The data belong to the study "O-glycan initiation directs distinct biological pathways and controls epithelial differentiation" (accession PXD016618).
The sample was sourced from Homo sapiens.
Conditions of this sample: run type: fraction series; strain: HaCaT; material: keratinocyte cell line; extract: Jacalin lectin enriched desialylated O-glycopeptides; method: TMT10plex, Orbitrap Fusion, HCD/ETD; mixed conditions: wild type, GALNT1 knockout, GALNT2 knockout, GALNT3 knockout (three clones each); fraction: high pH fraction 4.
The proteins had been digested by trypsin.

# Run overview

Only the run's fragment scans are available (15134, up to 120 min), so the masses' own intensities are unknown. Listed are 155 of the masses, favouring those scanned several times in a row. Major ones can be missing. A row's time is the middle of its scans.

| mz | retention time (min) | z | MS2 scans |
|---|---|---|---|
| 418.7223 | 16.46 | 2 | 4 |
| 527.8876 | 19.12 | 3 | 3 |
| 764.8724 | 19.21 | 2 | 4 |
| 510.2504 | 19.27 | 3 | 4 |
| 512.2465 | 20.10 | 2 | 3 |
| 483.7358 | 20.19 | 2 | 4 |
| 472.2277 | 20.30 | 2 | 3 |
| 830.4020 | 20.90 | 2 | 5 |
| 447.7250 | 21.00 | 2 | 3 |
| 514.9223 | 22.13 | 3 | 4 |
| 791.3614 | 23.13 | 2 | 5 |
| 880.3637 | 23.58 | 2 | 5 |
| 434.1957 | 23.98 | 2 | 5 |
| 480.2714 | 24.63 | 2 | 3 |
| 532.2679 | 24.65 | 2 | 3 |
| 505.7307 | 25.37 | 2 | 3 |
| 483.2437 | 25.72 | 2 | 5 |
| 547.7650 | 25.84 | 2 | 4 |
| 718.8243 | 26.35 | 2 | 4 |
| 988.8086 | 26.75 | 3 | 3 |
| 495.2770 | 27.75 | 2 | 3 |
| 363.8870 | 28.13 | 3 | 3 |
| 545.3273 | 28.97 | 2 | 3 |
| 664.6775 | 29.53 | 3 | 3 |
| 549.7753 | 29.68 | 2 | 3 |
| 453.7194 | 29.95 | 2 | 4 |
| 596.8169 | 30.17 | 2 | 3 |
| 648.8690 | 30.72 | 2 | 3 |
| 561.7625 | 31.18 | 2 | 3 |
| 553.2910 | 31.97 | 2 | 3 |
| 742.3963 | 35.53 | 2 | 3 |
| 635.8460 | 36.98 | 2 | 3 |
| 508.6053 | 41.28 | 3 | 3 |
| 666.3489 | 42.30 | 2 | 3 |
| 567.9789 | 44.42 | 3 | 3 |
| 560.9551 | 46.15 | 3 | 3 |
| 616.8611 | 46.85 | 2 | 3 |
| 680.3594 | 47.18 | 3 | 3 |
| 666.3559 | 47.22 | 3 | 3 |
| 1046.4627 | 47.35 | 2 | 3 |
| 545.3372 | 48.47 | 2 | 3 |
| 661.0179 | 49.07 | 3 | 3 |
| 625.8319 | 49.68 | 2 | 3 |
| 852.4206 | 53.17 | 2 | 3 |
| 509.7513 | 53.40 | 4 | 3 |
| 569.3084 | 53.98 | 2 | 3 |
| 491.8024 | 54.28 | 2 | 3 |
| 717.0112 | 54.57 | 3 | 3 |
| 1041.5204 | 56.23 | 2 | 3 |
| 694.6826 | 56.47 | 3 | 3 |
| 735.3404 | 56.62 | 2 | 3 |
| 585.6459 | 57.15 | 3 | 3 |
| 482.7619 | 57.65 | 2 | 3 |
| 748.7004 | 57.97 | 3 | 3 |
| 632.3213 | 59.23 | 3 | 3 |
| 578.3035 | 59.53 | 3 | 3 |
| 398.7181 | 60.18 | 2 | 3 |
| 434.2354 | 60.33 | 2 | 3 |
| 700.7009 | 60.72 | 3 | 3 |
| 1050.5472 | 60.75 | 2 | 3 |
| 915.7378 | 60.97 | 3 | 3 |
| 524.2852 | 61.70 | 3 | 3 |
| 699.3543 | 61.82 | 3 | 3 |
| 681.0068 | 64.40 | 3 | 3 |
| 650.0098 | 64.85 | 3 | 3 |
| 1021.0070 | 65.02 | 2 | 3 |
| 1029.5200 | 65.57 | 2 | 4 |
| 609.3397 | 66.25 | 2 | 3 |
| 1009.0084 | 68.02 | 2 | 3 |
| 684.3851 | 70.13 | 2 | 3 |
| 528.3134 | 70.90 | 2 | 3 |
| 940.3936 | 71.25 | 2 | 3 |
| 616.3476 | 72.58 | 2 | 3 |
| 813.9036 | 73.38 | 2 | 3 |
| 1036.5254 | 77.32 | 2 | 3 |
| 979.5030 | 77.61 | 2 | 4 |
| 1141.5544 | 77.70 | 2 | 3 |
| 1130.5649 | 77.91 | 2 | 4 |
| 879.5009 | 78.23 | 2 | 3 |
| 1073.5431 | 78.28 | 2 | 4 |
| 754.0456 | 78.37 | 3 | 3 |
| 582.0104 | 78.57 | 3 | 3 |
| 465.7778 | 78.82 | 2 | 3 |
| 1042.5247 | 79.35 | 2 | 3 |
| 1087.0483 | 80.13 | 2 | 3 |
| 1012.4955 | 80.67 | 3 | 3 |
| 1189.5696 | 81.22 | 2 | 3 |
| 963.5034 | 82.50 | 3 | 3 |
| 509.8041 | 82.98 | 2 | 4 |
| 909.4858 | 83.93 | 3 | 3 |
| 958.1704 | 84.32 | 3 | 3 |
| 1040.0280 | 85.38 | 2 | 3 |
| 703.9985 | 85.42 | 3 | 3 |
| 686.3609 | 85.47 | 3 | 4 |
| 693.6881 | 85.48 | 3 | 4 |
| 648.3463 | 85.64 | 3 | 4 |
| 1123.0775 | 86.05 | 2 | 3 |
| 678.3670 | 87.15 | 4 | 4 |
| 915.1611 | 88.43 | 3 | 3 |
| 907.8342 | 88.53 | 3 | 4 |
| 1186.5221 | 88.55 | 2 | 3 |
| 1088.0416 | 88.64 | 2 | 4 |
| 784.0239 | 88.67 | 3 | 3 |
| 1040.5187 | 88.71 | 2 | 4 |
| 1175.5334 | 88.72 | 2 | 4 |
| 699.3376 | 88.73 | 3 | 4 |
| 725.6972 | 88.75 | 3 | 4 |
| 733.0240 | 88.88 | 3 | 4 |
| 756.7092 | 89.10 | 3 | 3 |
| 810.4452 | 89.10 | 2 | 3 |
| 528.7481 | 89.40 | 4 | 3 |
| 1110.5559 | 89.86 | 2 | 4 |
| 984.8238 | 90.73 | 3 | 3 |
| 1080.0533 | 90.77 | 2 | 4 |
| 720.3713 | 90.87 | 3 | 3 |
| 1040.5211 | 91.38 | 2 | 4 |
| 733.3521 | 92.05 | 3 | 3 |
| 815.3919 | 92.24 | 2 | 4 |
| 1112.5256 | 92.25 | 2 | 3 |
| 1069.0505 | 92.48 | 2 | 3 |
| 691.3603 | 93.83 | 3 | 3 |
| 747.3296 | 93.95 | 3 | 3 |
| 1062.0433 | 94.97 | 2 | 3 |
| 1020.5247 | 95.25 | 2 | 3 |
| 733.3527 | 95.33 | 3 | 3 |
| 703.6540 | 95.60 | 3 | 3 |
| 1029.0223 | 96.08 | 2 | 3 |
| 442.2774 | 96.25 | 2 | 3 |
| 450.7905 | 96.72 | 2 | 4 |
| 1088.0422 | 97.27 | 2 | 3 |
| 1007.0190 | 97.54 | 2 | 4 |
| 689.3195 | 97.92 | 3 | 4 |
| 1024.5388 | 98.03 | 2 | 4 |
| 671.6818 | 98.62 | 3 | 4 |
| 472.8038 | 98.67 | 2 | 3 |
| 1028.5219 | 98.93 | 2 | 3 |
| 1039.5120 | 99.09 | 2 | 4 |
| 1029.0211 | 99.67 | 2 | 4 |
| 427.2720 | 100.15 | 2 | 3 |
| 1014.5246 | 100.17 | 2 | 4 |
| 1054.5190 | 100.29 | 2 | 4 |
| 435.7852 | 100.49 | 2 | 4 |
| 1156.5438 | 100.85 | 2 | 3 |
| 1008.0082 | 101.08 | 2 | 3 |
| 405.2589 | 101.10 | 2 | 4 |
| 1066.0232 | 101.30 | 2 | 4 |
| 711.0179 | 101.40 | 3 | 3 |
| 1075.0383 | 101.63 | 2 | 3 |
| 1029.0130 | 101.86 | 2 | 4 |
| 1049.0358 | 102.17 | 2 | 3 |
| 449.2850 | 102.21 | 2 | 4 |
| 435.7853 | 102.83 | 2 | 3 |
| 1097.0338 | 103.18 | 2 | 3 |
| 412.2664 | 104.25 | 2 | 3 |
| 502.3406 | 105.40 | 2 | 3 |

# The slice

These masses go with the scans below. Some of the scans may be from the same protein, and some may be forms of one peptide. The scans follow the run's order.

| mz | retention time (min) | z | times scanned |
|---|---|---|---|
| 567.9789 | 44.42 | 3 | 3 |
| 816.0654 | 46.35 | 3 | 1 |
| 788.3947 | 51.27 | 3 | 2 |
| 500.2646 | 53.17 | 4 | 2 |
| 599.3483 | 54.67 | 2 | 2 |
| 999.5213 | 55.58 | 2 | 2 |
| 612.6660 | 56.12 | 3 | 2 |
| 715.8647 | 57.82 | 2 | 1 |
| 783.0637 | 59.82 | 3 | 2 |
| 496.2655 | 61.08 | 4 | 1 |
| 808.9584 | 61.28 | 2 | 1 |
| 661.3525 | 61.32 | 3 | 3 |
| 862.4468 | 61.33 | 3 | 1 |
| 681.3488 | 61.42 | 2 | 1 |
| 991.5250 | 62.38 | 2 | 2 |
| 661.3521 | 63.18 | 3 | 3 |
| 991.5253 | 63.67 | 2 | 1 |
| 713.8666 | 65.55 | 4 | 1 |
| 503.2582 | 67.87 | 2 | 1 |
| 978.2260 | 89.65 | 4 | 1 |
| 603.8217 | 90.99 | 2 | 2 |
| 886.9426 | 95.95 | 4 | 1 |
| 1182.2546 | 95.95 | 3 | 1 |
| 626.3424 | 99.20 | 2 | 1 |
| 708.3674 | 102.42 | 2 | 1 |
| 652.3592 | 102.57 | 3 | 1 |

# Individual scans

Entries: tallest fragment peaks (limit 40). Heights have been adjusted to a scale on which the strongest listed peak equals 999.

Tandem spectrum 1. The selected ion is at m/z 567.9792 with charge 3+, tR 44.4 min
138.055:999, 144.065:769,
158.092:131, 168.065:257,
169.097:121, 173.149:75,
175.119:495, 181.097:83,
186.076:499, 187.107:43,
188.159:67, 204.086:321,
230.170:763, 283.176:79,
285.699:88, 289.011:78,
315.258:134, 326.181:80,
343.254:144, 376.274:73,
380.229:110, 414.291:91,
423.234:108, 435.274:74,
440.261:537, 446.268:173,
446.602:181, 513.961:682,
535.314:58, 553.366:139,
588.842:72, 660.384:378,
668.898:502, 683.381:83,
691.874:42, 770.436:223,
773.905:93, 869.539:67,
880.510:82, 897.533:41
Ranked matches:
#1 [TMT6plex]-LARPT[Glycan:O-HexNAc1Hex1]EPPAR (prob. 90%)
From: Coiled-coil domain-containing protein 80 (CCDC80, Q76M96)
Labelled peaks: 175.119 is y1 | 440.261 is y4 | 343.254 is b1 | 414.291 is b2 | 285.699 is b3(2+) | 897.533 is b6 | 158.092 is y1-NH3 | 326.181 is y3-NH3 | 423.234 is y4-NH3 | 553.366 is b3-NH3 | 880.510 is b6-NH3 | 315.258 is a1 | 869.539 is a6 | 138.055 is HexNAc fragment | 144.065 is HexNAc fragment | 168.065 is HexNAc-2H2O | 186.076 is HexNAc-H2O | 204.086 is HexNAc | 446.268 is Y0(3+) | 513.961 is Y1(3+) | 668.898 is Y0(2+) | 770.436 is Y1(2+) | 169.097 is internal-PA | 230.170 is tag ion | 446.602 is Y0(3+) iso1

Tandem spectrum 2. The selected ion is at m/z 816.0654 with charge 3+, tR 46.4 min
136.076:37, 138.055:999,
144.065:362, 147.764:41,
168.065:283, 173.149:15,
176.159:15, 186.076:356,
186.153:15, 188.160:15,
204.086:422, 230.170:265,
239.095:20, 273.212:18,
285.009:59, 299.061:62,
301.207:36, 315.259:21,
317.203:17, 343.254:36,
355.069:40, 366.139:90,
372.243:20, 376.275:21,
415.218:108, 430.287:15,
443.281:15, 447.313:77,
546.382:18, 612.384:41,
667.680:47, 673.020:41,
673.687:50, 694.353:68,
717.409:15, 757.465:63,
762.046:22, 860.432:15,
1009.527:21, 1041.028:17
Ranked matches:
#1 [TMT6plex]-AAASESNNYM[Oxidation]NHVAK[TMT6plex], carrying O-linked sugar of composition HexNAc1Hex1 (+365.132 Da) at an undetermined site (prob. 90%)
From: D-glucuronyl C5-epimerase (GLCE, O94923)
Labelled peaks: 376.275 is y1 | 447.313 is y2 | 546.382 is y3 | 301.207 is b1 | 372.243 is b2 | 443.281 is b3 | 860.432 is b7 | 430.287 is y2-NH3 | 273.212 is a1 | 138.055 is HexNAc fragment | 144.065 is HexNAc fragment | 168.065 is HexNAc-2H2O | 186.076 is HexNAc-H2O | 204.086 is HexNAc | 366.139 is HexHexNAc | 694.353 is Y0(3+) | 762.046 is Y1(3+) | 1041.028 is Y0(2+) | 136.076 is imm Y | 230.170 is tag ion

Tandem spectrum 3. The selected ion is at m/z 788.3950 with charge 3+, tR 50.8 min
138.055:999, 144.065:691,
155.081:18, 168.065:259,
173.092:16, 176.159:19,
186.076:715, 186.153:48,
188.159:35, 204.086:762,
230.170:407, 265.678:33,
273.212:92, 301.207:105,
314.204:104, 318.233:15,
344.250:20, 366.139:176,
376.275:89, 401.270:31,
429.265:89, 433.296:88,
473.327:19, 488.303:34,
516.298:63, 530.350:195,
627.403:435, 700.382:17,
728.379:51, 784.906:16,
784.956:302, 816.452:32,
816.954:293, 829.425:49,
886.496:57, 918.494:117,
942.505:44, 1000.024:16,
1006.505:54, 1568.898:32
Ranked matches:
#1 [TMT6plex]-AQSM[Oxidation]ETLPPGK[TMT6plex] plus O-linked sugar of composition HexNAc2Hex2 (+730.264 Da), site not determined (prob. 90%)
From: Polypeptide N-acetylgalactosaminyltransferase 2 (GALNT2, Q10471)
Labelled peaks: 376.275 is y1 | 433.296 is y2 | 530.350 is y3 | 265.678 is y3(2+) | 627.403 is y4 | 314.204 is y4(2+) | 301.207 is b1 | 429.265 is b2 | 516.298 is b3 | 1006.505 is b7 | 728.379 is b5-CH4SO | 829.425 is b6-CH4SO | 942.505 is b7-CH4SO | 273.212 is a1 | 401.270 is a2 | 488.303 is a3 | 138.055 is HexNAc fragment | 144.065 is HexNAc fragment | 168.065 is HexNAc-2H2O | 186.076 is HexNAc-H2O | 204.086 is HexNAc | 366.139 is HexHexNAc | 816.954 is Y0(2+) | 918.494 is Y1(2+) | 155.081 is internal-PG | 230.170 is tag ion

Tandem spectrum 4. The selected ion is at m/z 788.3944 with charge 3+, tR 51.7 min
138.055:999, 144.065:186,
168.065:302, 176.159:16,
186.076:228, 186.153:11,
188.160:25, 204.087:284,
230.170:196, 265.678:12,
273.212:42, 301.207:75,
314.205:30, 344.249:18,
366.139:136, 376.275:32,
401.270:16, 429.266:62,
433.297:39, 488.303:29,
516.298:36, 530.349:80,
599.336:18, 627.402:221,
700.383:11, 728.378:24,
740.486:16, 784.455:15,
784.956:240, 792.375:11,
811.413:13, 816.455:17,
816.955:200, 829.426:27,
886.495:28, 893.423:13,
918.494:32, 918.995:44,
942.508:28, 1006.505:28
Ranked matches:
#1 [TMT6plex]-AQSM[Oxidation]ETLPPGK[TMT6plex] with O-linked sugar of composition HexNAc2Hex2 (+730.264 Da) (unlocalised) (prob. 90%)
From: Polypeptide N-acetylgalactosaminyltransferase 2 (GALNT2, Q10471)
Labelled peaks: 376.275 is y1 | 433.297 is y2 | 530.349 is y3 | 265.678 is y3(2+) | 627.402 is y4 | 314.205 is y4(2+) | 740.486 is y5 | 301.207 is b1 | 429.266 is b2 | 516.298 is b3 | 792.375 is b5 | 893.423 is b6 | 1006.505 is b7 | 599.336 is b4-CH4SO | 728.378 is b5-CH4SO | 829.426 is b6-CH4SO | 942.508 is b7-CH4SO | 273.212 is a1 | 401.270 is a2 | 488.303 is a3 | 138.055 is HexNAc fragment | 144.065 is HexNAc fragment | 168.065 is HexNAc-2H2O | 186.076 is HexNAc-H2O | 204.087 is HexNAc | 366.139 is HexHexNAc | 816.955 is Y0(2+) | 918.494 is Y1(2+) | 230.170 is tag ion | 918.995 is Y1(2+) iso1

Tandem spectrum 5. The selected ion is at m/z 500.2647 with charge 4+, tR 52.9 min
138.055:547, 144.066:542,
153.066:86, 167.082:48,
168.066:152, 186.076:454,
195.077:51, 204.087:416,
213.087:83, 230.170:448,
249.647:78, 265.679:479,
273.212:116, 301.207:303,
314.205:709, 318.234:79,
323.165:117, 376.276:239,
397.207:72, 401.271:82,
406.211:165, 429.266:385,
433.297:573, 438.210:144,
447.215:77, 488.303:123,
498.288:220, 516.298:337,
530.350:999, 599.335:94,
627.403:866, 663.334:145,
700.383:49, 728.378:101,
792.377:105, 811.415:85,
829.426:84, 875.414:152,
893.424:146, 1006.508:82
Ranked matches: none found

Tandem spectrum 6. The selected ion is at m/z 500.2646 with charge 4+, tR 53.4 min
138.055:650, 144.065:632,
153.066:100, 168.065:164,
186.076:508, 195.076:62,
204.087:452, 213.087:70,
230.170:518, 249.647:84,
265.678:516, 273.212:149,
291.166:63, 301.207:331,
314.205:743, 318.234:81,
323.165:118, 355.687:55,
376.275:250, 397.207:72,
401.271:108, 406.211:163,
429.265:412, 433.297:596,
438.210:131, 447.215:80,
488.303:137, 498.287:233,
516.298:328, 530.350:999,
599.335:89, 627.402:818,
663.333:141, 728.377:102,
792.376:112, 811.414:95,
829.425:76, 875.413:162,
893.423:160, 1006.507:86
Ranked matches: unidentified

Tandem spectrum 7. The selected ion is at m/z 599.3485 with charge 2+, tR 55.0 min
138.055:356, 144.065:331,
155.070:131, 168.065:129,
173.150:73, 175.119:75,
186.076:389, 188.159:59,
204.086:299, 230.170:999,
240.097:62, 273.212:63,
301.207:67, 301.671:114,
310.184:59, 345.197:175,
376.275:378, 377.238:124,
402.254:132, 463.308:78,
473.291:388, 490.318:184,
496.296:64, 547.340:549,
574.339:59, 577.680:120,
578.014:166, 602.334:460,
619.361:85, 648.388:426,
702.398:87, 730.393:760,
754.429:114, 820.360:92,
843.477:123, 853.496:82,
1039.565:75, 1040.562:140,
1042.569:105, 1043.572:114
Ranked matches:
#1 [TMT6plex]-DVGAYSK[TMT6plex] (prob. 90%)
From: Plectin (PLEC, Q15149)
Labelled peaks: 376.275 is y1 | 463.308 is y2 | 754.429 is y5 | 853.496 is y6 | 345.197 is b1 | 473.291 is a3 | 230.170 is tag ion

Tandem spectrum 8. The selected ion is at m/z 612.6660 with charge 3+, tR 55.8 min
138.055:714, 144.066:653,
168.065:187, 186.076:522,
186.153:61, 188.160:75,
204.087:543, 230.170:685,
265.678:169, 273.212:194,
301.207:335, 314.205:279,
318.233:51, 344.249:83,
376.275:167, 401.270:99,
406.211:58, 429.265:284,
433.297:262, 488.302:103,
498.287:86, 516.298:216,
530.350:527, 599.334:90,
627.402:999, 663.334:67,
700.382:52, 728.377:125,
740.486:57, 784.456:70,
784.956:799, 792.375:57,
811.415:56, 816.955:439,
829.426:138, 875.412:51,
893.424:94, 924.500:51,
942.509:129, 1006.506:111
Ranked matches:
#1 [TMT6plex]-AQSM[Oxidation]ETLPPGK[TMT6plex] + O-linked sugar of composition HexNAc1 (+203.079 Da) (site open) (prob. 90%)
From: Polypeptide N-acetylgalactosaminyltransferase 2 (GALNT2, Q10471)
Labelled peaks: 376.275 is y1 | 433.297 is y2 | 530.350 is y3 | 265.678 is y3(2+) | 627.402 is y4 | 314.205 is y4(2+) | 740.486 is y5 | 301.207 is b1 | 429.265 is b2 | 516.298 is b3 | 663.334 is b4 | 792.375 is b5 | 893.424 is b6 | 1006.506 is b7 | 498.287 is b3-H2O | 599.334 is b4-CH4SO | 728.377 is b5-CH4SO | 829.426 is b6-CH4SO | 875.412 is b6-H2O | 942.509 is b7-CH4SO | 273.212 is a1 | 401.270 is a2 | 488.302 is a3 | 138.055 is HexNAc fragment | 144.066 is HexNAc fragment | 168.065 is HexNAc-2H2O | 186.076 is HexNAc-H2O | 204.087 is HexNAc | 816.955 is Y0(2+) | 230.170 is tag ion

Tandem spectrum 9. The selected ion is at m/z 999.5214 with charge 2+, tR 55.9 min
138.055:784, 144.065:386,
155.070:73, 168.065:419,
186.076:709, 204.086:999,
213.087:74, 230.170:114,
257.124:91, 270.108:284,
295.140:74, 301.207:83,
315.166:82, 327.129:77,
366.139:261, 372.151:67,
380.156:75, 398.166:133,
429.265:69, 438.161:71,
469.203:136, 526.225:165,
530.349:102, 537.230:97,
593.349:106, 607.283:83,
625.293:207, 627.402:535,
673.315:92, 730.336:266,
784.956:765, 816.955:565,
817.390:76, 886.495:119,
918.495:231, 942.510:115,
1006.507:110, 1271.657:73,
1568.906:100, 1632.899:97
Ranked matches:
#1 [TMT6plex]-AQSM[Oxidation]ETLPPGK[TMT6plex] and O-linked sugar of composition HexNAc1Hex1 (+365.132 Da), position not fixed by the fragments (prob. 90%)
From: Polypeptide N-acetylgalactosaminyltransferase 2 (GALNT2, Q10471)
Labelled peaks: 530.349 is y3 | 627.402 is y4 | 301.207 is b1 | 429.265 is b2 | 1006.507 is b7 | 942.510 is b7-CH4SO | 138.055 is HexNAc fragment | 144.065 is HexNAc fragment | 168.065 is HexNAc-2H2O | 186.076 is HexNAc-H2O | 204.086 is HexNAc | 366.139 is HexHexNAc | 816.955 is Y0(2+) | 918.495 is Y1(2+) | 1632.899 is Y0 | 230.170 is tag ion

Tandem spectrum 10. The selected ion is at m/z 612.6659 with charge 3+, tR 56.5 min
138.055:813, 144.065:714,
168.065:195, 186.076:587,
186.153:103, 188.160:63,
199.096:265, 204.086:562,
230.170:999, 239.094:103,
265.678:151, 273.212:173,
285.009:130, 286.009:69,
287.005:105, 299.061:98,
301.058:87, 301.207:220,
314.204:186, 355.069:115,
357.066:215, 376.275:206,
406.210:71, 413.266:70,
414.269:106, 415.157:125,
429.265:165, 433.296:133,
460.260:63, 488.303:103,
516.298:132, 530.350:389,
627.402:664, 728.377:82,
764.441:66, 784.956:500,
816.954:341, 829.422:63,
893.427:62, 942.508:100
Ranked matches:
#1 [TMT6plex]-AQSM[Oxidation]ETLPPGK[TMT6plex] plus O-linked sugar of composition HexNAc1 (+203.079 Da), site not determined (prob. 90%)
From: Polypeptide N-acetylgalactosaminyltransferase 2 (GALNT2, Q10471)
Labelled peaks: 376.275 is y1 | 433.296 is y2 | 530.350 is y3 | 265.678 is y3(2+) | 627.402 is y4 | 314.204 is y4(2+) | 301.207 is b1 | 429.265 is b2 | 516.298 is b3 | 893.427 is b6 | 728.377 is b5-CH4SO | 829.422 is b6-CH4SO | 942.508 is b7-CH4SO | 273.212 is a1 | 488.303 is a3 | 138.055 is HexNAc fragment | 144.065 is HexNAc fragment | 168.065 is HexNAc-2H2O | 186.076 is HexNAc-H2O | 204.086 is HexNAc | 816.954 is Y0(2+) | 230.170 is tag ion

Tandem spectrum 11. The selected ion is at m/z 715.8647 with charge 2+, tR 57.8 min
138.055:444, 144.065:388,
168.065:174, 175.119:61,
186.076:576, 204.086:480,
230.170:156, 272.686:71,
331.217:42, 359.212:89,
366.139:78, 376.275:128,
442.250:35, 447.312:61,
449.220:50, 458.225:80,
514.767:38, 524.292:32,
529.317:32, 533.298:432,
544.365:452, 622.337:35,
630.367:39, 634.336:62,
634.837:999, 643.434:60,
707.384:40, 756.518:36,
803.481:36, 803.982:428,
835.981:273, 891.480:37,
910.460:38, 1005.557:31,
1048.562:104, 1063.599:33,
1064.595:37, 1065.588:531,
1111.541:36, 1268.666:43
Ranked matches:
#1 [TMT6plex]-EGLT[Glycan:O-HexNAc1Hex1]FNR (prob. 90%)
From: GDP-fucose protein O-fucosyltransferase 3 (FUT10, Q6P4F1)
Labelled peaks: 175.119 is y1 | 707.384 is y6 | 359.212 is b1 | 529.317 is b3 | 630.367 is b4 | 891.480 is b6 | 331.217 is a1 | 138.055 is HexNAc fragment | 144.065 is HexNAc fragment | 168.065 is HexNAc-2H2O | 186.076 is HexNAc-H2O | 204.086 is HexNAc | 366.139 is HexHexNAc | 533.298 is Y0(2+) | 634.837 is Y1(2+) | 1065.588 is Y0 | 1268.666 is Y1 | 230.170 is tag ion

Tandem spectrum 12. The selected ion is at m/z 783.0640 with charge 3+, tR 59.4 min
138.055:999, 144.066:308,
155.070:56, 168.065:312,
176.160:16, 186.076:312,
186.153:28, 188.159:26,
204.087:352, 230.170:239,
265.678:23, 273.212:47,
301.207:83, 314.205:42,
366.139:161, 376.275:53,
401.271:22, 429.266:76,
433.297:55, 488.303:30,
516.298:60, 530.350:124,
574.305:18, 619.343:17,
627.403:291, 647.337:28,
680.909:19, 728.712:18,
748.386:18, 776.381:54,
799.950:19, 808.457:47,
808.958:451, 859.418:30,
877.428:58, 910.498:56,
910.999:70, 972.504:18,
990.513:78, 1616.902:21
Ranked matches:
#1 [TMT6plex]-AQSMETLPPGK[TMT6plex] + O-linked sugar of composition HexNAc2Hex2 (+730.264 Da) (site open) (prob. 90%)
From: Polypeptide N-acetylgalactosaminyltransferase 2 (GALNT2, Q10471)
Labelled peaks: 376.275 is y1 | 433.297 is y2 | 530.350 is y3 | 265.678 is y3(2+) | 627.403 is y4 | 314.205 is y4(2+) | 301.207 is b1 | 429.266 is b2 | 516.298 is b3 | 647.337 is b4 | 776.381 is b5 | 877.428 is b6 | 990.513 is b7 | 859.418 is b6-H2O | 972.504 is b7-H2O | 273.212 is a1 | 401.271 is a2 | 488.303 is a3 | 619.343 is a4 | 748.386 is a5 | 138.055 is HexNAc fragment | 144.066 is HexNAc fragment | 168.065 is HexNAc-2H2O | 186.076 is HexNAc-H2O | 204.087 is HexNAc | 366.139 is HexHexNAc | 808.958 is Y0(2+) | 910.498 is Y1(2+) | 1616.902 is Y0 | 230.170 is tag ion | 910.999 is Y1(2+) iso1

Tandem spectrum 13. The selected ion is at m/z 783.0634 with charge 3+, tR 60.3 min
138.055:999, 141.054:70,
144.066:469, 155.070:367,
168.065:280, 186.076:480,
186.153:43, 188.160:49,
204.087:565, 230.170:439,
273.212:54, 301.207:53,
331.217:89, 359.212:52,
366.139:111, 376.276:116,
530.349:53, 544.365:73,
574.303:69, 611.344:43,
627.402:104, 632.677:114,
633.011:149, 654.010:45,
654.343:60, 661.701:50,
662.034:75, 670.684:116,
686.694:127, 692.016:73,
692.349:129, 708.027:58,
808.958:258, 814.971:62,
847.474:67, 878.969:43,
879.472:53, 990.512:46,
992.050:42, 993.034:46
Ranked matches:
#1 [TMT6plex]-AQSMETLPPGK[TMT6plex] plus O-linked sugar of composition HexNAc2Hex2 (+730.264 Da), site not determined (prob. 90%)
From: Polypeptide N-acetylgalactosaminyltransferase 2 (GALNT2, Q10471)
Labelled peaks: 376.276 is y1 | 530.349 is y3 | 627.402 is y4 | 301.207 is b1 | 990.512 is b7 | 273.212 is a1 | 138.055 is HexNAc fragment | 144.066 is HexNAc fragment | 168.065 is HexNAc-2H2O | 186.076 is HexNAc-H2O | 204.087 is HexNAc | 366.139 is HexHexNAc | 808.958 is Y0(2+) | 230.170 is tag ion

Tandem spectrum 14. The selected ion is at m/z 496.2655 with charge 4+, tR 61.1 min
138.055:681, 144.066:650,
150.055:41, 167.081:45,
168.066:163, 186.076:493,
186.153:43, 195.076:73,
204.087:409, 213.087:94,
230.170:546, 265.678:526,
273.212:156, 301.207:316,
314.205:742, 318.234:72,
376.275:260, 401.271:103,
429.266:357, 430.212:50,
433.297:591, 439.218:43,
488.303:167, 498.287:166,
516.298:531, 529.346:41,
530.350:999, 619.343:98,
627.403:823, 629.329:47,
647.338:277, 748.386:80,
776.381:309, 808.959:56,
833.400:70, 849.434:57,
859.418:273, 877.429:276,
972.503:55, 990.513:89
Ranked matches:
#1 [TMT6plex]-AQSMETLPPGK[TMT6plex] with O-linked sugar of composition HexNAc1Hex1 (+365.132 Da); the site is not settled (prob. 90%)
From: Polypeptide N-acetylgalactosaminyltransferase 2 (GALNT2, Q10471)
Labelled peaks: 376.275 is y1 | 433.297 is y2 | 530.350 is y3 | 265.678 is y3(2+) | 627.403 is y4 | 314.205 is y4(2+) | 301.207 is b1 | 429.266 is b2 | 516.298 is b3 | 647.338 is b4 | 776.381 is b5 | 877.429 is b6 | 990.513 is b7 | 498.287 is b3-H2O | 629.329 is b4-H2O | 859.418 is b6-H2O | 972.503 is b7-H2O | 273.212 is a1 | 401.271 is a2 | 488.303 is a3 | 619.343 is a4 | 748.386 is a5 | 849.434 is a6 | 138.055 is HexNAc fragment | 144.066 is HexNAc fragment | 168.066 is HexNAc-2H2O | 186.076 is HexNAc-H2O | 204.087 is HexNAc | 808.959 is Y0(2+) | 230.170 is tag ion

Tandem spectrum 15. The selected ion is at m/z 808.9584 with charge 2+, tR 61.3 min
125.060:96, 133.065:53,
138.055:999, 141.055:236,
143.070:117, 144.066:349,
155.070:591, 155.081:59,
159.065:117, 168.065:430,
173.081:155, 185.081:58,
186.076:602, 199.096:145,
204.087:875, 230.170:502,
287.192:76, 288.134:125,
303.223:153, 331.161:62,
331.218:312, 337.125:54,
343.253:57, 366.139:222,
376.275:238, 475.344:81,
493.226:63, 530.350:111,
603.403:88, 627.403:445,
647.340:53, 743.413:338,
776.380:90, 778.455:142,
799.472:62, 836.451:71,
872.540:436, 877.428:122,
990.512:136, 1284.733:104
Ranked matches:
#1 [TMT6plex]-AQSMETLPPGK[TMT6plex] (prob. 90%)
From: Polypeptide N-acetylgalactosaminyltransferase 2 (GALNT2, Q10471)
Labelled peaks: 376.275 is y1 | 530.350 is y3 | 627.403 is y4 | 647.340 is b4 | 776.380 is b5 | 877.428 is b6 | 990.512 is b7 | 230.170 is tag ion

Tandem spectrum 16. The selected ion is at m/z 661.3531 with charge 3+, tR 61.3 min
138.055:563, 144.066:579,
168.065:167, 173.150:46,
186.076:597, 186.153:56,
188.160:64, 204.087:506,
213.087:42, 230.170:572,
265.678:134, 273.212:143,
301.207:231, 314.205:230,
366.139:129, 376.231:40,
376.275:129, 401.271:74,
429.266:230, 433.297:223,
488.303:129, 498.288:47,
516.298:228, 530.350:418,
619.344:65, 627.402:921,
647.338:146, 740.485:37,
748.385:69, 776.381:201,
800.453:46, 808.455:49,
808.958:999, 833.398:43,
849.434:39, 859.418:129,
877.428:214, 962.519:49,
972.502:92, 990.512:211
Ranked matches:
#1 [TMT6plex]-AQSMETLPPGK[TMT6plex] + O-linked sugar of composition HexNAc1Hex1 (+365.132 Da) (site open) (prob. 90%)
From: Polypeptide N-acetylgalactosaminyltransferase 2 (GALNT2, Q10471)
Labelled peaks: 376.275 is y1 | 433.297 is y2 | 530.350 is y3 | 265.678 is y3(2+) | 627.402 is y4 | 314.205 is y4(2+) | 740.485 is y5 | 301.207 is b1 | 429.266 is b2 | 516.298 is b3 | 647.338 is b4 | 776.381 is b5 | 877.428 is b6 | 990.512 is b7 | 498.288 is b3-H2O | 859.418 is b6-H2O | 972.502 is b7-H2O | 273.212 is a1 | 401.271 is a2 | 488.303 is a3 | 619.344 is a4 | 748.385 is a5 | 849.434 is a6 | 962.519 is a7 | 138.055 is HexNAc fragment | 144.066 is HexNAc fragment | 168.065 is HexNAc-2H2O | 186.076 is HexNAc-H2O | 204.087 is HexNAc | 366.139 is HexHexNAc | 808.958 is Y0(2+) | 230.170 is tag ion

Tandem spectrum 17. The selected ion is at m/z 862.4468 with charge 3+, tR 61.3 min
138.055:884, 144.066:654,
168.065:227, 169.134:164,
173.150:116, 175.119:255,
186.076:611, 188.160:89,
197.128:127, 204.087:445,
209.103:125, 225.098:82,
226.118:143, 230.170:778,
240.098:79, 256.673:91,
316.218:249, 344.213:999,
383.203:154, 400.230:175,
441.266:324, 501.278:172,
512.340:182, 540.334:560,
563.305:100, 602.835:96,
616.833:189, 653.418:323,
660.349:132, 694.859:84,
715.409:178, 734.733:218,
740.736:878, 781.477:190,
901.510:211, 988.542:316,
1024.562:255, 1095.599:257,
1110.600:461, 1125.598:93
Ranked matches:
#1 [TMT6plex]-NPVLQQDAHSSVTITPQR with O-linked sugar of composition HexNAc1Hex1 (+365.132 Da) (unlocalised) (prob. 90%)
From: CD276 antigen (CD276, Q5ZPR3)
Labelled peaks: 175.119 is y1 | 400.230 is y3 | 501.278 is y4 | 715.409 is y6 | 901.510 is y8 | 988.542 is y9 | 1125.598 is y10 | 563.305 is y10(2+) | 344.213 is b1 | 441.266 is b2 | 540.334 is b3 | 653.418 is b4 | 781.477 is b5 | 1024.562 is b7 | 1095.599 is b8 | 616.833 is b9(2+) | 660.349 is b10(2+) | 383.203 is y3-NH3 | 694.859 is b11-H2O(2+) | 316.218 is a1 | 512.340 is a3 | 138.055 is HexNAc fragment | 144.066 is HexNAc fragment | 168.065 is HexNAc-2H2O | 186.076 is HexNAc-H2O | 204.087 is HexNAc | 740.736 is Y0(3+) | 1110.600 is Y0(2+) | 169.134 is internal-PV-CO | 197.128 is internal-PV | 209.103 is internal-AH | 225.098 is internal-HS | 226.118 is internal-PQ | 230.170 is tag ion

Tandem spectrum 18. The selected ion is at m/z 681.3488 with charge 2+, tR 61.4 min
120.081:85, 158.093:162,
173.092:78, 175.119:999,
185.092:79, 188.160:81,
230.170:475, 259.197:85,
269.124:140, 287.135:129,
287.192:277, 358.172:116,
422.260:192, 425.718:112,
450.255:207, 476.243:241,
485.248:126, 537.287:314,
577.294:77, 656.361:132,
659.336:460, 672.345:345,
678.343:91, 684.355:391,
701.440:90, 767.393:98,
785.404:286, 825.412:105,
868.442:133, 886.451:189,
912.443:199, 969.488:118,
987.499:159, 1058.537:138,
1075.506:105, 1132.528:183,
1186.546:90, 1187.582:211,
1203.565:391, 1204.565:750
Ranked matches:
#1 [TMT6plex]-GYSFTTTAER (prob. 99%)
From: Actin, cytoplasmic 2 (ACTG1, P63261) (or a close relative)
Labelled peaks: 175.119 is y1 | 476.243 is y4 | 577.294 is y5 | 678.343 is y6 | 825.412 is y7 | 912.443 is y8 | 1075.506 is y9 | 287.192 is b1 | 450.255 is b2 | 537.287 is b3 | 684.355 is b4 | 785.404 is b5 | 886.451 is b6 | 987.499 is b7 | 1058.537 is b8 | 1187.582 is b9 | 158.093 is y1-NH3 | 287.135 is y2-NH3 | 358.172 is y3-NH3 | 767.393 is b5-H2O | 868.442 is b6-H2O | 969.488 is b7-H2O | 259.197 is a1 | 422.260 is a2 | 656.361 is a4 | 672.345 is parent-H2O(2+) | 173.092 is internal-TA | 120.081 is imm F | 230.170 is tag ion

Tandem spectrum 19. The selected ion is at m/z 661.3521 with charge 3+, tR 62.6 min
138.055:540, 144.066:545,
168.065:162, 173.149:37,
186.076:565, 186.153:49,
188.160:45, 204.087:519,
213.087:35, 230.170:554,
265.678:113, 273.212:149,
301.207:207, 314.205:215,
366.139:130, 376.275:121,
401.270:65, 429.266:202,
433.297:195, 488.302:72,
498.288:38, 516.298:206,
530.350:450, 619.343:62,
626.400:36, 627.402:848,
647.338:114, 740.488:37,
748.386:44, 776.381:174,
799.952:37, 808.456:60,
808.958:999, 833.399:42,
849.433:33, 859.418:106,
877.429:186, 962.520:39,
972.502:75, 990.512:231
Ranked matches:
#1 [TMT6plex]-AQSMETLPPGK[TMT6plex] with O-linked sugar of composition HexNAc1Hex1 (+365.132 Da); the site is not settled (prob. 90%)
From: Polypeptide N-acetylgalactosaminyltransferase 2 (GALNT2, Q10471)
Labelled peaks: 376.275 is y1 | 433.297 is y2 | 530.350 is y3 | 265.678 is y3(2+) | 627.402 is y4 | 314.205 is y4(2+) | 740.488 is y5 | 301.207 is b1 | 429.266 is b2 | 516.298 is b3 | 647.338 is b4 | 776.381 is b5 | 877.429 is b6 | 990.512 is b7 | 498.288 is b3-H2O | 859.418 is b6-H2O | 972.502 is b7-H2O | 273.212 is a1 | 401.270 is a2 | 488.302 is a3 | 619.343 is a4 | 748.386 is a5 | 849.433 is a6 | 962.520 is a7 | 138.055 is HexNAc fragment | 144.066 is HexNAc fragment | 168.065 is HexNAc-2H2O | 186.076 is HexNAc-H2O | 204.087 is HexNAc | 366.139 is HexHexNAc | 808.958 is Y0(2+) | 230.170 is tag ion

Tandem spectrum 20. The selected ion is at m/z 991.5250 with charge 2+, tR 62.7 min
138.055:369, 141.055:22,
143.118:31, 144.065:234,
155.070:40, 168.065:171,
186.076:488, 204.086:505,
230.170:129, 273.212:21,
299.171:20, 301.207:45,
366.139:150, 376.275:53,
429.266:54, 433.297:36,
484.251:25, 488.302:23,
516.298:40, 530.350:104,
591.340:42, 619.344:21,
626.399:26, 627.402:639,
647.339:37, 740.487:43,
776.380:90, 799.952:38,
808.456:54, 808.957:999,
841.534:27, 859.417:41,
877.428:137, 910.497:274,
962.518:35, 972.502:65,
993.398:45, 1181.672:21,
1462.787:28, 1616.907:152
Ranked matches:
#1 [TMT6plex]-AQSMETLPPGK[TMT6plex], carrying O-linked sugar of composition HexNAc1Hex1 (+365.132 Da) at an undetermined site (prob. 90%)
From: Polypeptide N-acetylgalactosaminyltransferase 2 (GALNT2, Q10471)
Labelled peaks: 376.275 is y1 | 433.297 is y2 | 530.350 is y3 | 627.402 is y4 | 740.487 is y5 | 841.534 is y6 | 301.207 is b1 | 429.266 is b2 | 516.298 is b3 | 647.339 is b4 | 776.380 is b5 | 877.428 is b6 | 859.417 is b6-H2O | 972.502 is b7-H2O | 273.212 is a1 | 488.302 is a3 | 619.344 is a4 | 138.055 is HexNAc fragment | 144.065 is HexNAc fragment | 168.065 is HexNAc-2H2O | 186.076 is HexNAc-H2O | 204.086 is HexNAc | 366.139 is HexHexNAc | 808.957 is Y0(2+) | 910.497 is Y1(2+) | 1616.907 is Y0 | 230.170 is tag ion

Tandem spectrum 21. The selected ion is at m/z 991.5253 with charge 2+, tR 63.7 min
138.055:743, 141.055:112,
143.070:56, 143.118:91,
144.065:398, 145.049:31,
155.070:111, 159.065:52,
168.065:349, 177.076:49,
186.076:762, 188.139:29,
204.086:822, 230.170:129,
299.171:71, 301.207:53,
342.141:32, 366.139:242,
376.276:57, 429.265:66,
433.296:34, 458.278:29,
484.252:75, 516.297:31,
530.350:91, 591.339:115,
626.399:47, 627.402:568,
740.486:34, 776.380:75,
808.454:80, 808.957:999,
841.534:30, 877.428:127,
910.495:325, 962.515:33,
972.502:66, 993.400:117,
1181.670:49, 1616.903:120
Ranked matches:
#1 [TMT6plex]-AQSMETLPPGK[TMT6plex] plus O-linked sugar of composition HexNAc1Hex1 (+365.132 Da), site not determined (prob. 90%)
From: Polypeptide N-acetylgalactosaminyltransferase 2 (GALNT2, Q10471)
Labelled peaks: 376.276 is y1 | 433.296 is y2 | 530.350 is y3 | 627.402 is y4 | 740.486 is y5 | 841.534 is y6 | 301.207 is b1 | 429.265 is b2 | 516.297 is b3 | 776.380 is b5 | 877.428 is b6 | 972.502 is b7-H2O | 138.055 is HexNAc fragment | 144.065 is HexNAc fragment | 168.065 is HexNAc-2H2O | 186.076 is HexNAc-H2O | 204.086 is HexNAc | 366.139 is HexHexNAc | 808.957 is Y0(2+) | 910.495 is Y1(2+) | 1616.903 is Y0 | 230.170 is tag ion

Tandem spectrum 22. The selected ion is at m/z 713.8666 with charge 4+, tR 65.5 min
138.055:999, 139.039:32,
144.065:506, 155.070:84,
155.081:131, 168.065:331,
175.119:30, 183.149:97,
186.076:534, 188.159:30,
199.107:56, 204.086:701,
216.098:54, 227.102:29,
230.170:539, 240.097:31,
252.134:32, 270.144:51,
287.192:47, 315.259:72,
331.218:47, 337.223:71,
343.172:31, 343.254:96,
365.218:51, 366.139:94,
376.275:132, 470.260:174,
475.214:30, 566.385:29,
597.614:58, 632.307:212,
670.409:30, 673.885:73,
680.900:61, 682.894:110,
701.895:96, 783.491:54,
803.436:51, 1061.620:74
Ranked matches: unknown

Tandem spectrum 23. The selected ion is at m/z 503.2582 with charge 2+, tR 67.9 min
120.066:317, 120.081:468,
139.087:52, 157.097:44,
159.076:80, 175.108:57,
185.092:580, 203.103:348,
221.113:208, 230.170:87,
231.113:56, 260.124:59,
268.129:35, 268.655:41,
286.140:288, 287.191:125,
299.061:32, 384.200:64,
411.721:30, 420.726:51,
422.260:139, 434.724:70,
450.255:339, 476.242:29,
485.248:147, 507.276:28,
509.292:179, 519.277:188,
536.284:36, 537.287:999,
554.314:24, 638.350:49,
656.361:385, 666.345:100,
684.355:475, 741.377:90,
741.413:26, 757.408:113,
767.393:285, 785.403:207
Compared with scan 18, the neutral mass is about 356.18 Da lighter. The peaks in common include scan 18's b1, b2, b3, b4 and b5. Shifted by that mass: scan 18's y4 to 120.066 (y1 here), y5 to 221.113 (y2 here).
Ranked matches:
#1 [TMT6plex]-GYSFTTT (prob. 99%)
From: Actin, cytoplasmic 2 (ACTG1, P63261) (or a close relative)
Labelled peaks: 120.066 is y1 | 221.113 is y2 | 287.191 is b1 | 450.255 is b2 | 537.287 is b3 | 684.355 is b4 | 785.403 is b5 | 203.103 is y2-H2O | 519.277 is b3-H2O | 666.345 is b4-H2O | 767.393 is b5-H2O | 422.260 is a2 | 509.292 is a3 | 656.361 is a4 | 757.408 is a5 | 120.081 is imm F | 230.170 is tag ion

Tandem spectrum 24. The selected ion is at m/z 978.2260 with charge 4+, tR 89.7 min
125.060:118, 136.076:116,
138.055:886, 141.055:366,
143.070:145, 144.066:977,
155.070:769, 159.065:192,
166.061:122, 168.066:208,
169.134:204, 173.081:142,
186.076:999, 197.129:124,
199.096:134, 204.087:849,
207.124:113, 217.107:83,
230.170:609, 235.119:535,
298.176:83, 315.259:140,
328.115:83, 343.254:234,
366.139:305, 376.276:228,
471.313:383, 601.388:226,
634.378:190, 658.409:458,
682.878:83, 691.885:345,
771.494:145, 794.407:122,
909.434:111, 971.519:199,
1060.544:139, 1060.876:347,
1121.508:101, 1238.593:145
Ranked matches:
#1 [TMT6plex]-LQYC[Carbamidomethyl]DETVPVTFDPHTEFLGPQK[TMT6plex], carrying O-linked sugar of composition HexNAc2Hex2 (+730.264 Da) at an undetermined site (prob. 90%)
From: Frizzled-6 (FZD6, O60353)
Labelled peaks: 376.276 is y1 | 601.388 is y3 | 658.409 is y4 | 771.494 is y5 | 691.885 is y10(2+) | 971.519 is y15(2+) | 343.254 is b1 | 471.313 is b2 | 634.378 is b3 | 794.407 is b4 | 909.434 is b5 | 1238.593 is b8 | 682.878 is y10-H2O(2+) | 1121.508 is b7-H2O | 315.259 is a1 | 138.055 is HexNAc fragment | 144.066 is HexNAc fragment | 168.066 is HexNAc-2H2O | 186.076 is HexNAc-H2O | 204.087 is HexNAc | 366.139 is HexHexNAc | 1060.544 is Y0(3+) | 169.134 is internal-VP-CO | 197.129 is internal-VP | 207.124 is internal-PH-CO | 235.119 is internal-PH | 298.176 is internal-TVP | 136.076 is imm Y | 230.170 is tag ion | 1060.876 is Y0(3+) iso1

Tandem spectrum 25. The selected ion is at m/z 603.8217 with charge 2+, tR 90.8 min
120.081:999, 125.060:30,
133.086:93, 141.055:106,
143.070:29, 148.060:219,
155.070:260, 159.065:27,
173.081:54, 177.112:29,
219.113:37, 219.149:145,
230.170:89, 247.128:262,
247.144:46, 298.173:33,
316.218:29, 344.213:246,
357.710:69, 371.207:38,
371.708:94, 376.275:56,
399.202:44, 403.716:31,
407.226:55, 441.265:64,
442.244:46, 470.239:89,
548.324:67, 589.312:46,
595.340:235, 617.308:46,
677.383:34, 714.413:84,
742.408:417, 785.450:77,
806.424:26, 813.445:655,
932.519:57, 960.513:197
Ranked matches:
#1 [TMT6plex]-NPPGFAFVE (prob. 99%)
From: Serine/arginine-rich splicing factor 7 (SRSF7, Q16629) (or a close relative)
Labelled peaks: 148.060 is y1 | 247.128 is y2 | 344.213 is b1 | 441.265 is b2 | 595.340 is b4 | 742.408 is b5 | 813.445 is b6 | 960.513 is b7 | 316.218 is a1 | 714.413 is a5 | 785.450 is a6 | 932.519 is a7 | 219.113 is internal-FA | 219.149 is internal-FV-CO | 247.144 is internal-FV | 399.202 is internal-PPGF | 470.239 is internal-PPGFA | 617.308 is internal-PPGFAF | 120.081 is imm F | 230.170 is tag ion

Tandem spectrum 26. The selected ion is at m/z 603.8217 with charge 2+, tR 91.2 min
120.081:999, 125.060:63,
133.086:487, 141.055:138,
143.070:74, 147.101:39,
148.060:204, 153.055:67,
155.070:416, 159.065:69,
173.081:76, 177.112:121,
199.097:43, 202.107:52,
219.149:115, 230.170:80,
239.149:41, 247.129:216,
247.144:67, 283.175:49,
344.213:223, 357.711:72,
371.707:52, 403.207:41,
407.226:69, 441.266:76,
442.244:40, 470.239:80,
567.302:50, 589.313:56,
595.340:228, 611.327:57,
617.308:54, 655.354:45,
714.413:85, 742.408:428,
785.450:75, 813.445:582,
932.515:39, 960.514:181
Same precursor as scan 25 and at about the same time. Shared peaks include that scan's b1, b2, b4, b5, b6, b7, y1 and y2.
Ranked matches:
#1 [TMT6plex]-NPPGFAFVE (prob. 99%)
From: Serine/arginine-rich splicing factor 7 (SRSF7, Q16629) (or a close relative)
Labelled peaks: 148.060 is y1 | 247.129 is y2 | 344.213 is b1 | 441.266 is b2 | 595.340 is b4 | 742.408 is b5 | 813.445 is b6 | 960.514 is b7 | 714.413 is a5 | 785.450 is a6 | 932.515 is a7 | 219.149 is internal-FV-CO | 247.144 is internal-FV | 470.239 is internal-PPGFA | 617.308 is internal-PPGFAF | 120.081 is imm F | 230.170 is tag ion

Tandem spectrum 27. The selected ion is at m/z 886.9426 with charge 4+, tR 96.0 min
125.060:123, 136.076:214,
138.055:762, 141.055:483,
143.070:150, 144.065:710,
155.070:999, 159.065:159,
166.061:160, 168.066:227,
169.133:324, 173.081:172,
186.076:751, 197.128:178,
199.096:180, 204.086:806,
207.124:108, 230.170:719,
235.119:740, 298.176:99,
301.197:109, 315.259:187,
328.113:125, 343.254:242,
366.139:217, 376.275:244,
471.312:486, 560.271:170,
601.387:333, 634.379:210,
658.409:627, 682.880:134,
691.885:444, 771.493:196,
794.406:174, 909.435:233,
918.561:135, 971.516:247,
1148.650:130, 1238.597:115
Ranked matches: unidentified

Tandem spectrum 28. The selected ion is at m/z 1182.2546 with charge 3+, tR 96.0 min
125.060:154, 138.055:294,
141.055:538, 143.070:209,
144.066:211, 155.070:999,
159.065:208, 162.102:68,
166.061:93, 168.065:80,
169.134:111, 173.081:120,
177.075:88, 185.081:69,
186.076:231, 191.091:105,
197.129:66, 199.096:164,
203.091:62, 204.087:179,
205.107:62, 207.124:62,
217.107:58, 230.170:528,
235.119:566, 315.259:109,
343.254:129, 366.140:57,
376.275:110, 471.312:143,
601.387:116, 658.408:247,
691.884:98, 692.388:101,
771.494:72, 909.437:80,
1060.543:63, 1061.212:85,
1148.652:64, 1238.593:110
Ranked matches:
#1 [TMT6plex]-LQYC[Carbamidomethyl]DETVPVTFDPHTEFLGPQK[TMT6plex] plus O-linked sugar of composition HexNAc1Hex1 (+365.132 Da), site not determined (prob. 90%)
From: Frizzled-6 (FZD6, O60353)
Labelled peaks: 376.275 is y1 | 601.387 is y3 | 658.408 is y4 | 771.494 is y5 | 1148.652 is y8 | 691.884 is y10(2+) | 343.254 is b1 | 471.312 is b2 | 909.437 is b5 | 1238.593 is b8 | 315.259 is a1 | 138.055 is HexNAc fragment | 144.066 is HexNAc fragment | 168.065 is HexNAc-2H2O | 186.076 is HexNAc-H2O | 204.087 is HexNAc | 366.140 is HexHexNAc | 1060.543 is Y0(3+) | 230.170 is tag ion | 692.388 is y10(2+) iso1

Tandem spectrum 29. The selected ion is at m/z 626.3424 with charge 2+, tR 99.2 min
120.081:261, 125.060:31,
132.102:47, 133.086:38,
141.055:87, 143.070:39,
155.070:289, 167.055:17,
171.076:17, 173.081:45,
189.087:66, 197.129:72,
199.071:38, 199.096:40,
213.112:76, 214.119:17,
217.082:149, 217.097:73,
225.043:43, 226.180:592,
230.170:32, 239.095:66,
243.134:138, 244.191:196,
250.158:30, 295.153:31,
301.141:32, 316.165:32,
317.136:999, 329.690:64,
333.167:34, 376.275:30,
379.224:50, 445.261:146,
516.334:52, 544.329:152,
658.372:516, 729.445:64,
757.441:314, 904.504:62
Ranked matches:
#1 [TMT6plex]-TNVNVFSEL (prob. 99%)
From: Retinoic acid-induced protein 3 (GPRC5A, Q8NFJ5)
Labelled peaks: 132.102 is y1 | 445.261 is b2 | 544.329 is b3 | 658.372 is b4 | 757.441 is b5 | 904.504 is b6 | 243.134 is y2-H2O | 516.334 is a3 | 729.445 is a5 | 120.081 is imm F | 230.170 is tag ion

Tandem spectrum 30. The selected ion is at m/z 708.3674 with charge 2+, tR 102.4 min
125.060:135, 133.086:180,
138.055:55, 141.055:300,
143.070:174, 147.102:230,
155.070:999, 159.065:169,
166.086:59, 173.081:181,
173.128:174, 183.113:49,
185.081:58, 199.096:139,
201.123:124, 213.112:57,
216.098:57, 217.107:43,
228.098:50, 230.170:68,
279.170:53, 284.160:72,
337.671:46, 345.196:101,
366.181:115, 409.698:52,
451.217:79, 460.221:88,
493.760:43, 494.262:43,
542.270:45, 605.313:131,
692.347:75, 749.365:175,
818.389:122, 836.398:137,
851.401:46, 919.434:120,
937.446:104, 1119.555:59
Ranked matches:
#1 [TMT6plex]-DPYSGSTISLF (prob. 99%)
From: Plectin (PLEC, Q15149)
Labelled peaks: 166.086 is y1 | 279.170 is y2 | 345.196 is b1 | 605.313 is b3 | 692.347 is b4 | 749.365 is b5 | 836.398 is b6 | 937.446 is b7 | 818.389 is b6-H2O | 919.434 is b7-H2O | 1119.555 is b9-H2O | 230.170 is tag ion

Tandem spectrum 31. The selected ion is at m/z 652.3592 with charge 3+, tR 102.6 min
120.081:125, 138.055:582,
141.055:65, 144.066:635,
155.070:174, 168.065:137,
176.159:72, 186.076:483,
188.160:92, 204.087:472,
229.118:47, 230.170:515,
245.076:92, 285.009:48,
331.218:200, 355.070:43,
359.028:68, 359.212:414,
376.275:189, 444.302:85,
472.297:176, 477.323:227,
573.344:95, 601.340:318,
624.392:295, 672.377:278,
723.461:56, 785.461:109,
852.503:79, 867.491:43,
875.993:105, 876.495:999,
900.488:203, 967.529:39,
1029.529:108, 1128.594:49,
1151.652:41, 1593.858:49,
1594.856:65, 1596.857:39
Ranked matches:
#1 [TMT6plex]-ELEALDEVFT[Glycan:O-HexNAc1]K[TMT6plex] (prob. 90%)
From: Neudesin (NENF, Q9UMX5)
Labelled peaks: 376.275 is y1 | 477.323 is y2 | 624.392 is y3 | 723.461 is y4 | 852.503 is y5 | 967.529 is y6 | 1151.652 is y8 | 359.212 is b1 | 472.297 is b2 | 601.340 is b3 | 672.377 is b4 | 785.461 is b5 | 900.488 is b6 | 1029.529 is b7 | 1128.594 is b8 | 331.218 is a1 | 444.302 is a2 | 573.344 is a3 | 138.055 is HexNAc fragment | 144.066 is HexNAc fragment | 168.065 is HexNAc-2H2O | 186.076 is HexNAc-H2O | 204.087 is HexNAc | 876.495 is Y0(2+) | 229.118 is internal-LD | 245.076 is internal-DE | 120.081 is imm F | 230.170 is tag ion

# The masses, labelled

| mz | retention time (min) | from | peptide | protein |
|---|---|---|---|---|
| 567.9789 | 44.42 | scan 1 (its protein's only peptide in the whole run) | [TMT6plex]-LARPT[Glycan:O-HexNAc1Hex1]EPPAR | CCDC80 (rests on one peptide) |
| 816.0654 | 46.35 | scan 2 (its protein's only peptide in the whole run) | [TMT6plex]-AAASESNNYM[Oxidation]NHVAK[TMT6plex] with O-linked sugar of composition HexNAc1Hex1 (+365.132 Da) (unlocalised) | GLCE (rests on one peptide) |
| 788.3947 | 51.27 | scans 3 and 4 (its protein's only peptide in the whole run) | [TMT6plex]-AQSM[Oxidation]ETLPPGK[TMT6plex] with O-linked sugar of composition HexNAc2Hex2 (+730.264 Da) (unlocalised) | GALNT2 (rests on one peptide) |
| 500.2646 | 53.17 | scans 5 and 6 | no label | - |
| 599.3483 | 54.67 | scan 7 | [TMT6plex]-DVGAYSK[TMT6plex] | PLEC |
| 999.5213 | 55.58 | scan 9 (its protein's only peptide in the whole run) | [TMT6plex]-AQSM[Oxidation]ETLPPGK[TMT6plex] with O-linked sugar of composition HexNAc1Hex1 (+365.132 Da) (unlocalised) | GALNT2 (rests on one peptide) |
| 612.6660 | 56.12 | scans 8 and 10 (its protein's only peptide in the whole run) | [TMT6plex]-AQSM[Oxidation]ETLPPGK[TMT6plex] with O-linked sugar of composition HexNAc1 (+203.079 Da); the site is not settled | GALNT2 (rests on one peptide) |
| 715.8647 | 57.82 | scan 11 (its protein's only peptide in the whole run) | [TMT6plex]-EGLT[Glycan:O-HexNAc1Hex1]FNR | FUT10 (rests on one peptide) |
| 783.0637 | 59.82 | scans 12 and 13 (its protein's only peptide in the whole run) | [TMT6plex]-AQSMETLPPGK[TMT6plex] + O-linked sugar of composition HexNAc2Hex2 (+730.264 Da) (site open) | GALNT2 (rests on one peptide) |
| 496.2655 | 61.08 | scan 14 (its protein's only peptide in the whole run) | [TMT6plex]-AQSMETLPPGK[TMT6plex] and O-linked sugar of composition HexNAc1Hex1 (+365.132 Da), position not fixed by the fragments | GALNT2 (rests on one peptide) |
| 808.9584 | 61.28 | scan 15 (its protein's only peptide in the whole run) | [TMT6plex]-AQSMETLPPGK[TMT6plex] | GALNT2 (rests on one peptide) |
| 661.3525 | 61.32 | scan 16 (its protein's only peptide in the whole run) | [TMT6plex]-AQSMETLPPGK[TMT6plex] + O-linked sugar of composition HexNAc1Hex1 (+365.132 Da) (site open) | GALNT2 (rests on one peptide) |
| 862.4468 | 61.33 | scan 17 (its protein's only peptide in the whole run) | [TMT6plex]-NPVLQQDAHSSVTITPQR with O-linked sugar of composition HexNAc1Hex1 (+365.132 Da); the site is not settled | CD276 (rests on one peptide) |
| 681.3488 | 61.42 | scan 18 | [TMT6plex]-GYSFTTTAER | ACTG1 (or a close relative) |
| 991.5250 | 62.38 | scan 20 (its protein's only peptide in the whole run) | [TMT6plex]-AQSMETLPPGK[TMT6plex] with O-linked sugar of composition HexNAc1Hex1 (+365.132 Da) (unlocalised) | GALNT2 (rests on one peptide) |
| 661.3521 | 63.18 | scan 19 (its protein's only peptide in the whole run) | [TMT6plex]-AQSMETLPPGK[TMT6plex] + O-linked sugar of composition HexNAc1Hex1 (+365.132 Da) (site open) | GALNT2 (rests on one peptide) |
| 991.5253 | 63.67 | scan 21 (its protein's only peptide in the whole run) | [TMT6plex]-AQSMETLPPGK[TMT6plex] with O-linked sugar of composition HexNAc1Hex1 (+365.132 Da); the site is not settled | GALNT2 (rests on one peptide) |
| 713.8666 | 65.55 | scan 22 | no label | - |
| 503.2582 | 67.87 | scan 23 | [TMT6plex]-GYSFTTT | ACTG1 (or a close relative) |
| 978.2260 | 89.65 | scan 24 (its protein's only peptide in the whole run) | [TMT6plex]-LQYC[Carbamidomethyl]DETVPVTFDPHTEFLGPQK[TMT6plex] and O-linked sugar of composition HexNAc2Hex2 (+730.264 Da), position not fixed by the fragments | FZD6 (rests on one peptide) |
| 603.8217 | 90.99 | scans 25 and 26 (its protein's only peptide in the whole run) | [TMT6plex]-NPPGFAFVE | SRSF7 (or a close relative) (rests on one peptide) |
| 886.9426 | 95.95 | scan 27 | no label | - |
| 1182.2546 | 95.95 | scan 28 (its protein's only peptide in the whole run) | [TMT6plex]-LQYC[Carbamidomethyl]DETVPVTFDPHTEFLGPQK[TMT6plex] with O-linked sugar of composition HexNAc1Hex1 (+365.132 Da) (unlocalised) | FZD6 (rests on one peptide) |
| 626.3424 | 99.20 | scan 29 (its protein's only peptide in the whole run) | [TMT6plex]-TNVNVFSEL | GPRC5A (rests on one peptide) |
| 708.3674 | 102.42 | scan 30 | [TMT6plex]-DPYSGSTISLF | PLEC |
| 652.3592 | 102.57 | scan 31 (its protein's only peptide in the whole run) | [TMT6plex]-ELEALDEVFT[Glycan:O-HexNAc1]K[TMT6plex] | NENF (rests on one peptide) |

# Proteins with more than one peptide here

- Scans 7 and 30: 2 peptides of Plectin (PLEC, Q15149). These scans cover residues 3575-3585 and 4564-4570 of its 4684 residues.
- Scans 18 and 23: 2 peptides of Actin, cytoplasmic 2 (ACTG1, P63261). These scans cover residues 197-206 of its 375 residues. Each could also come from a close relative.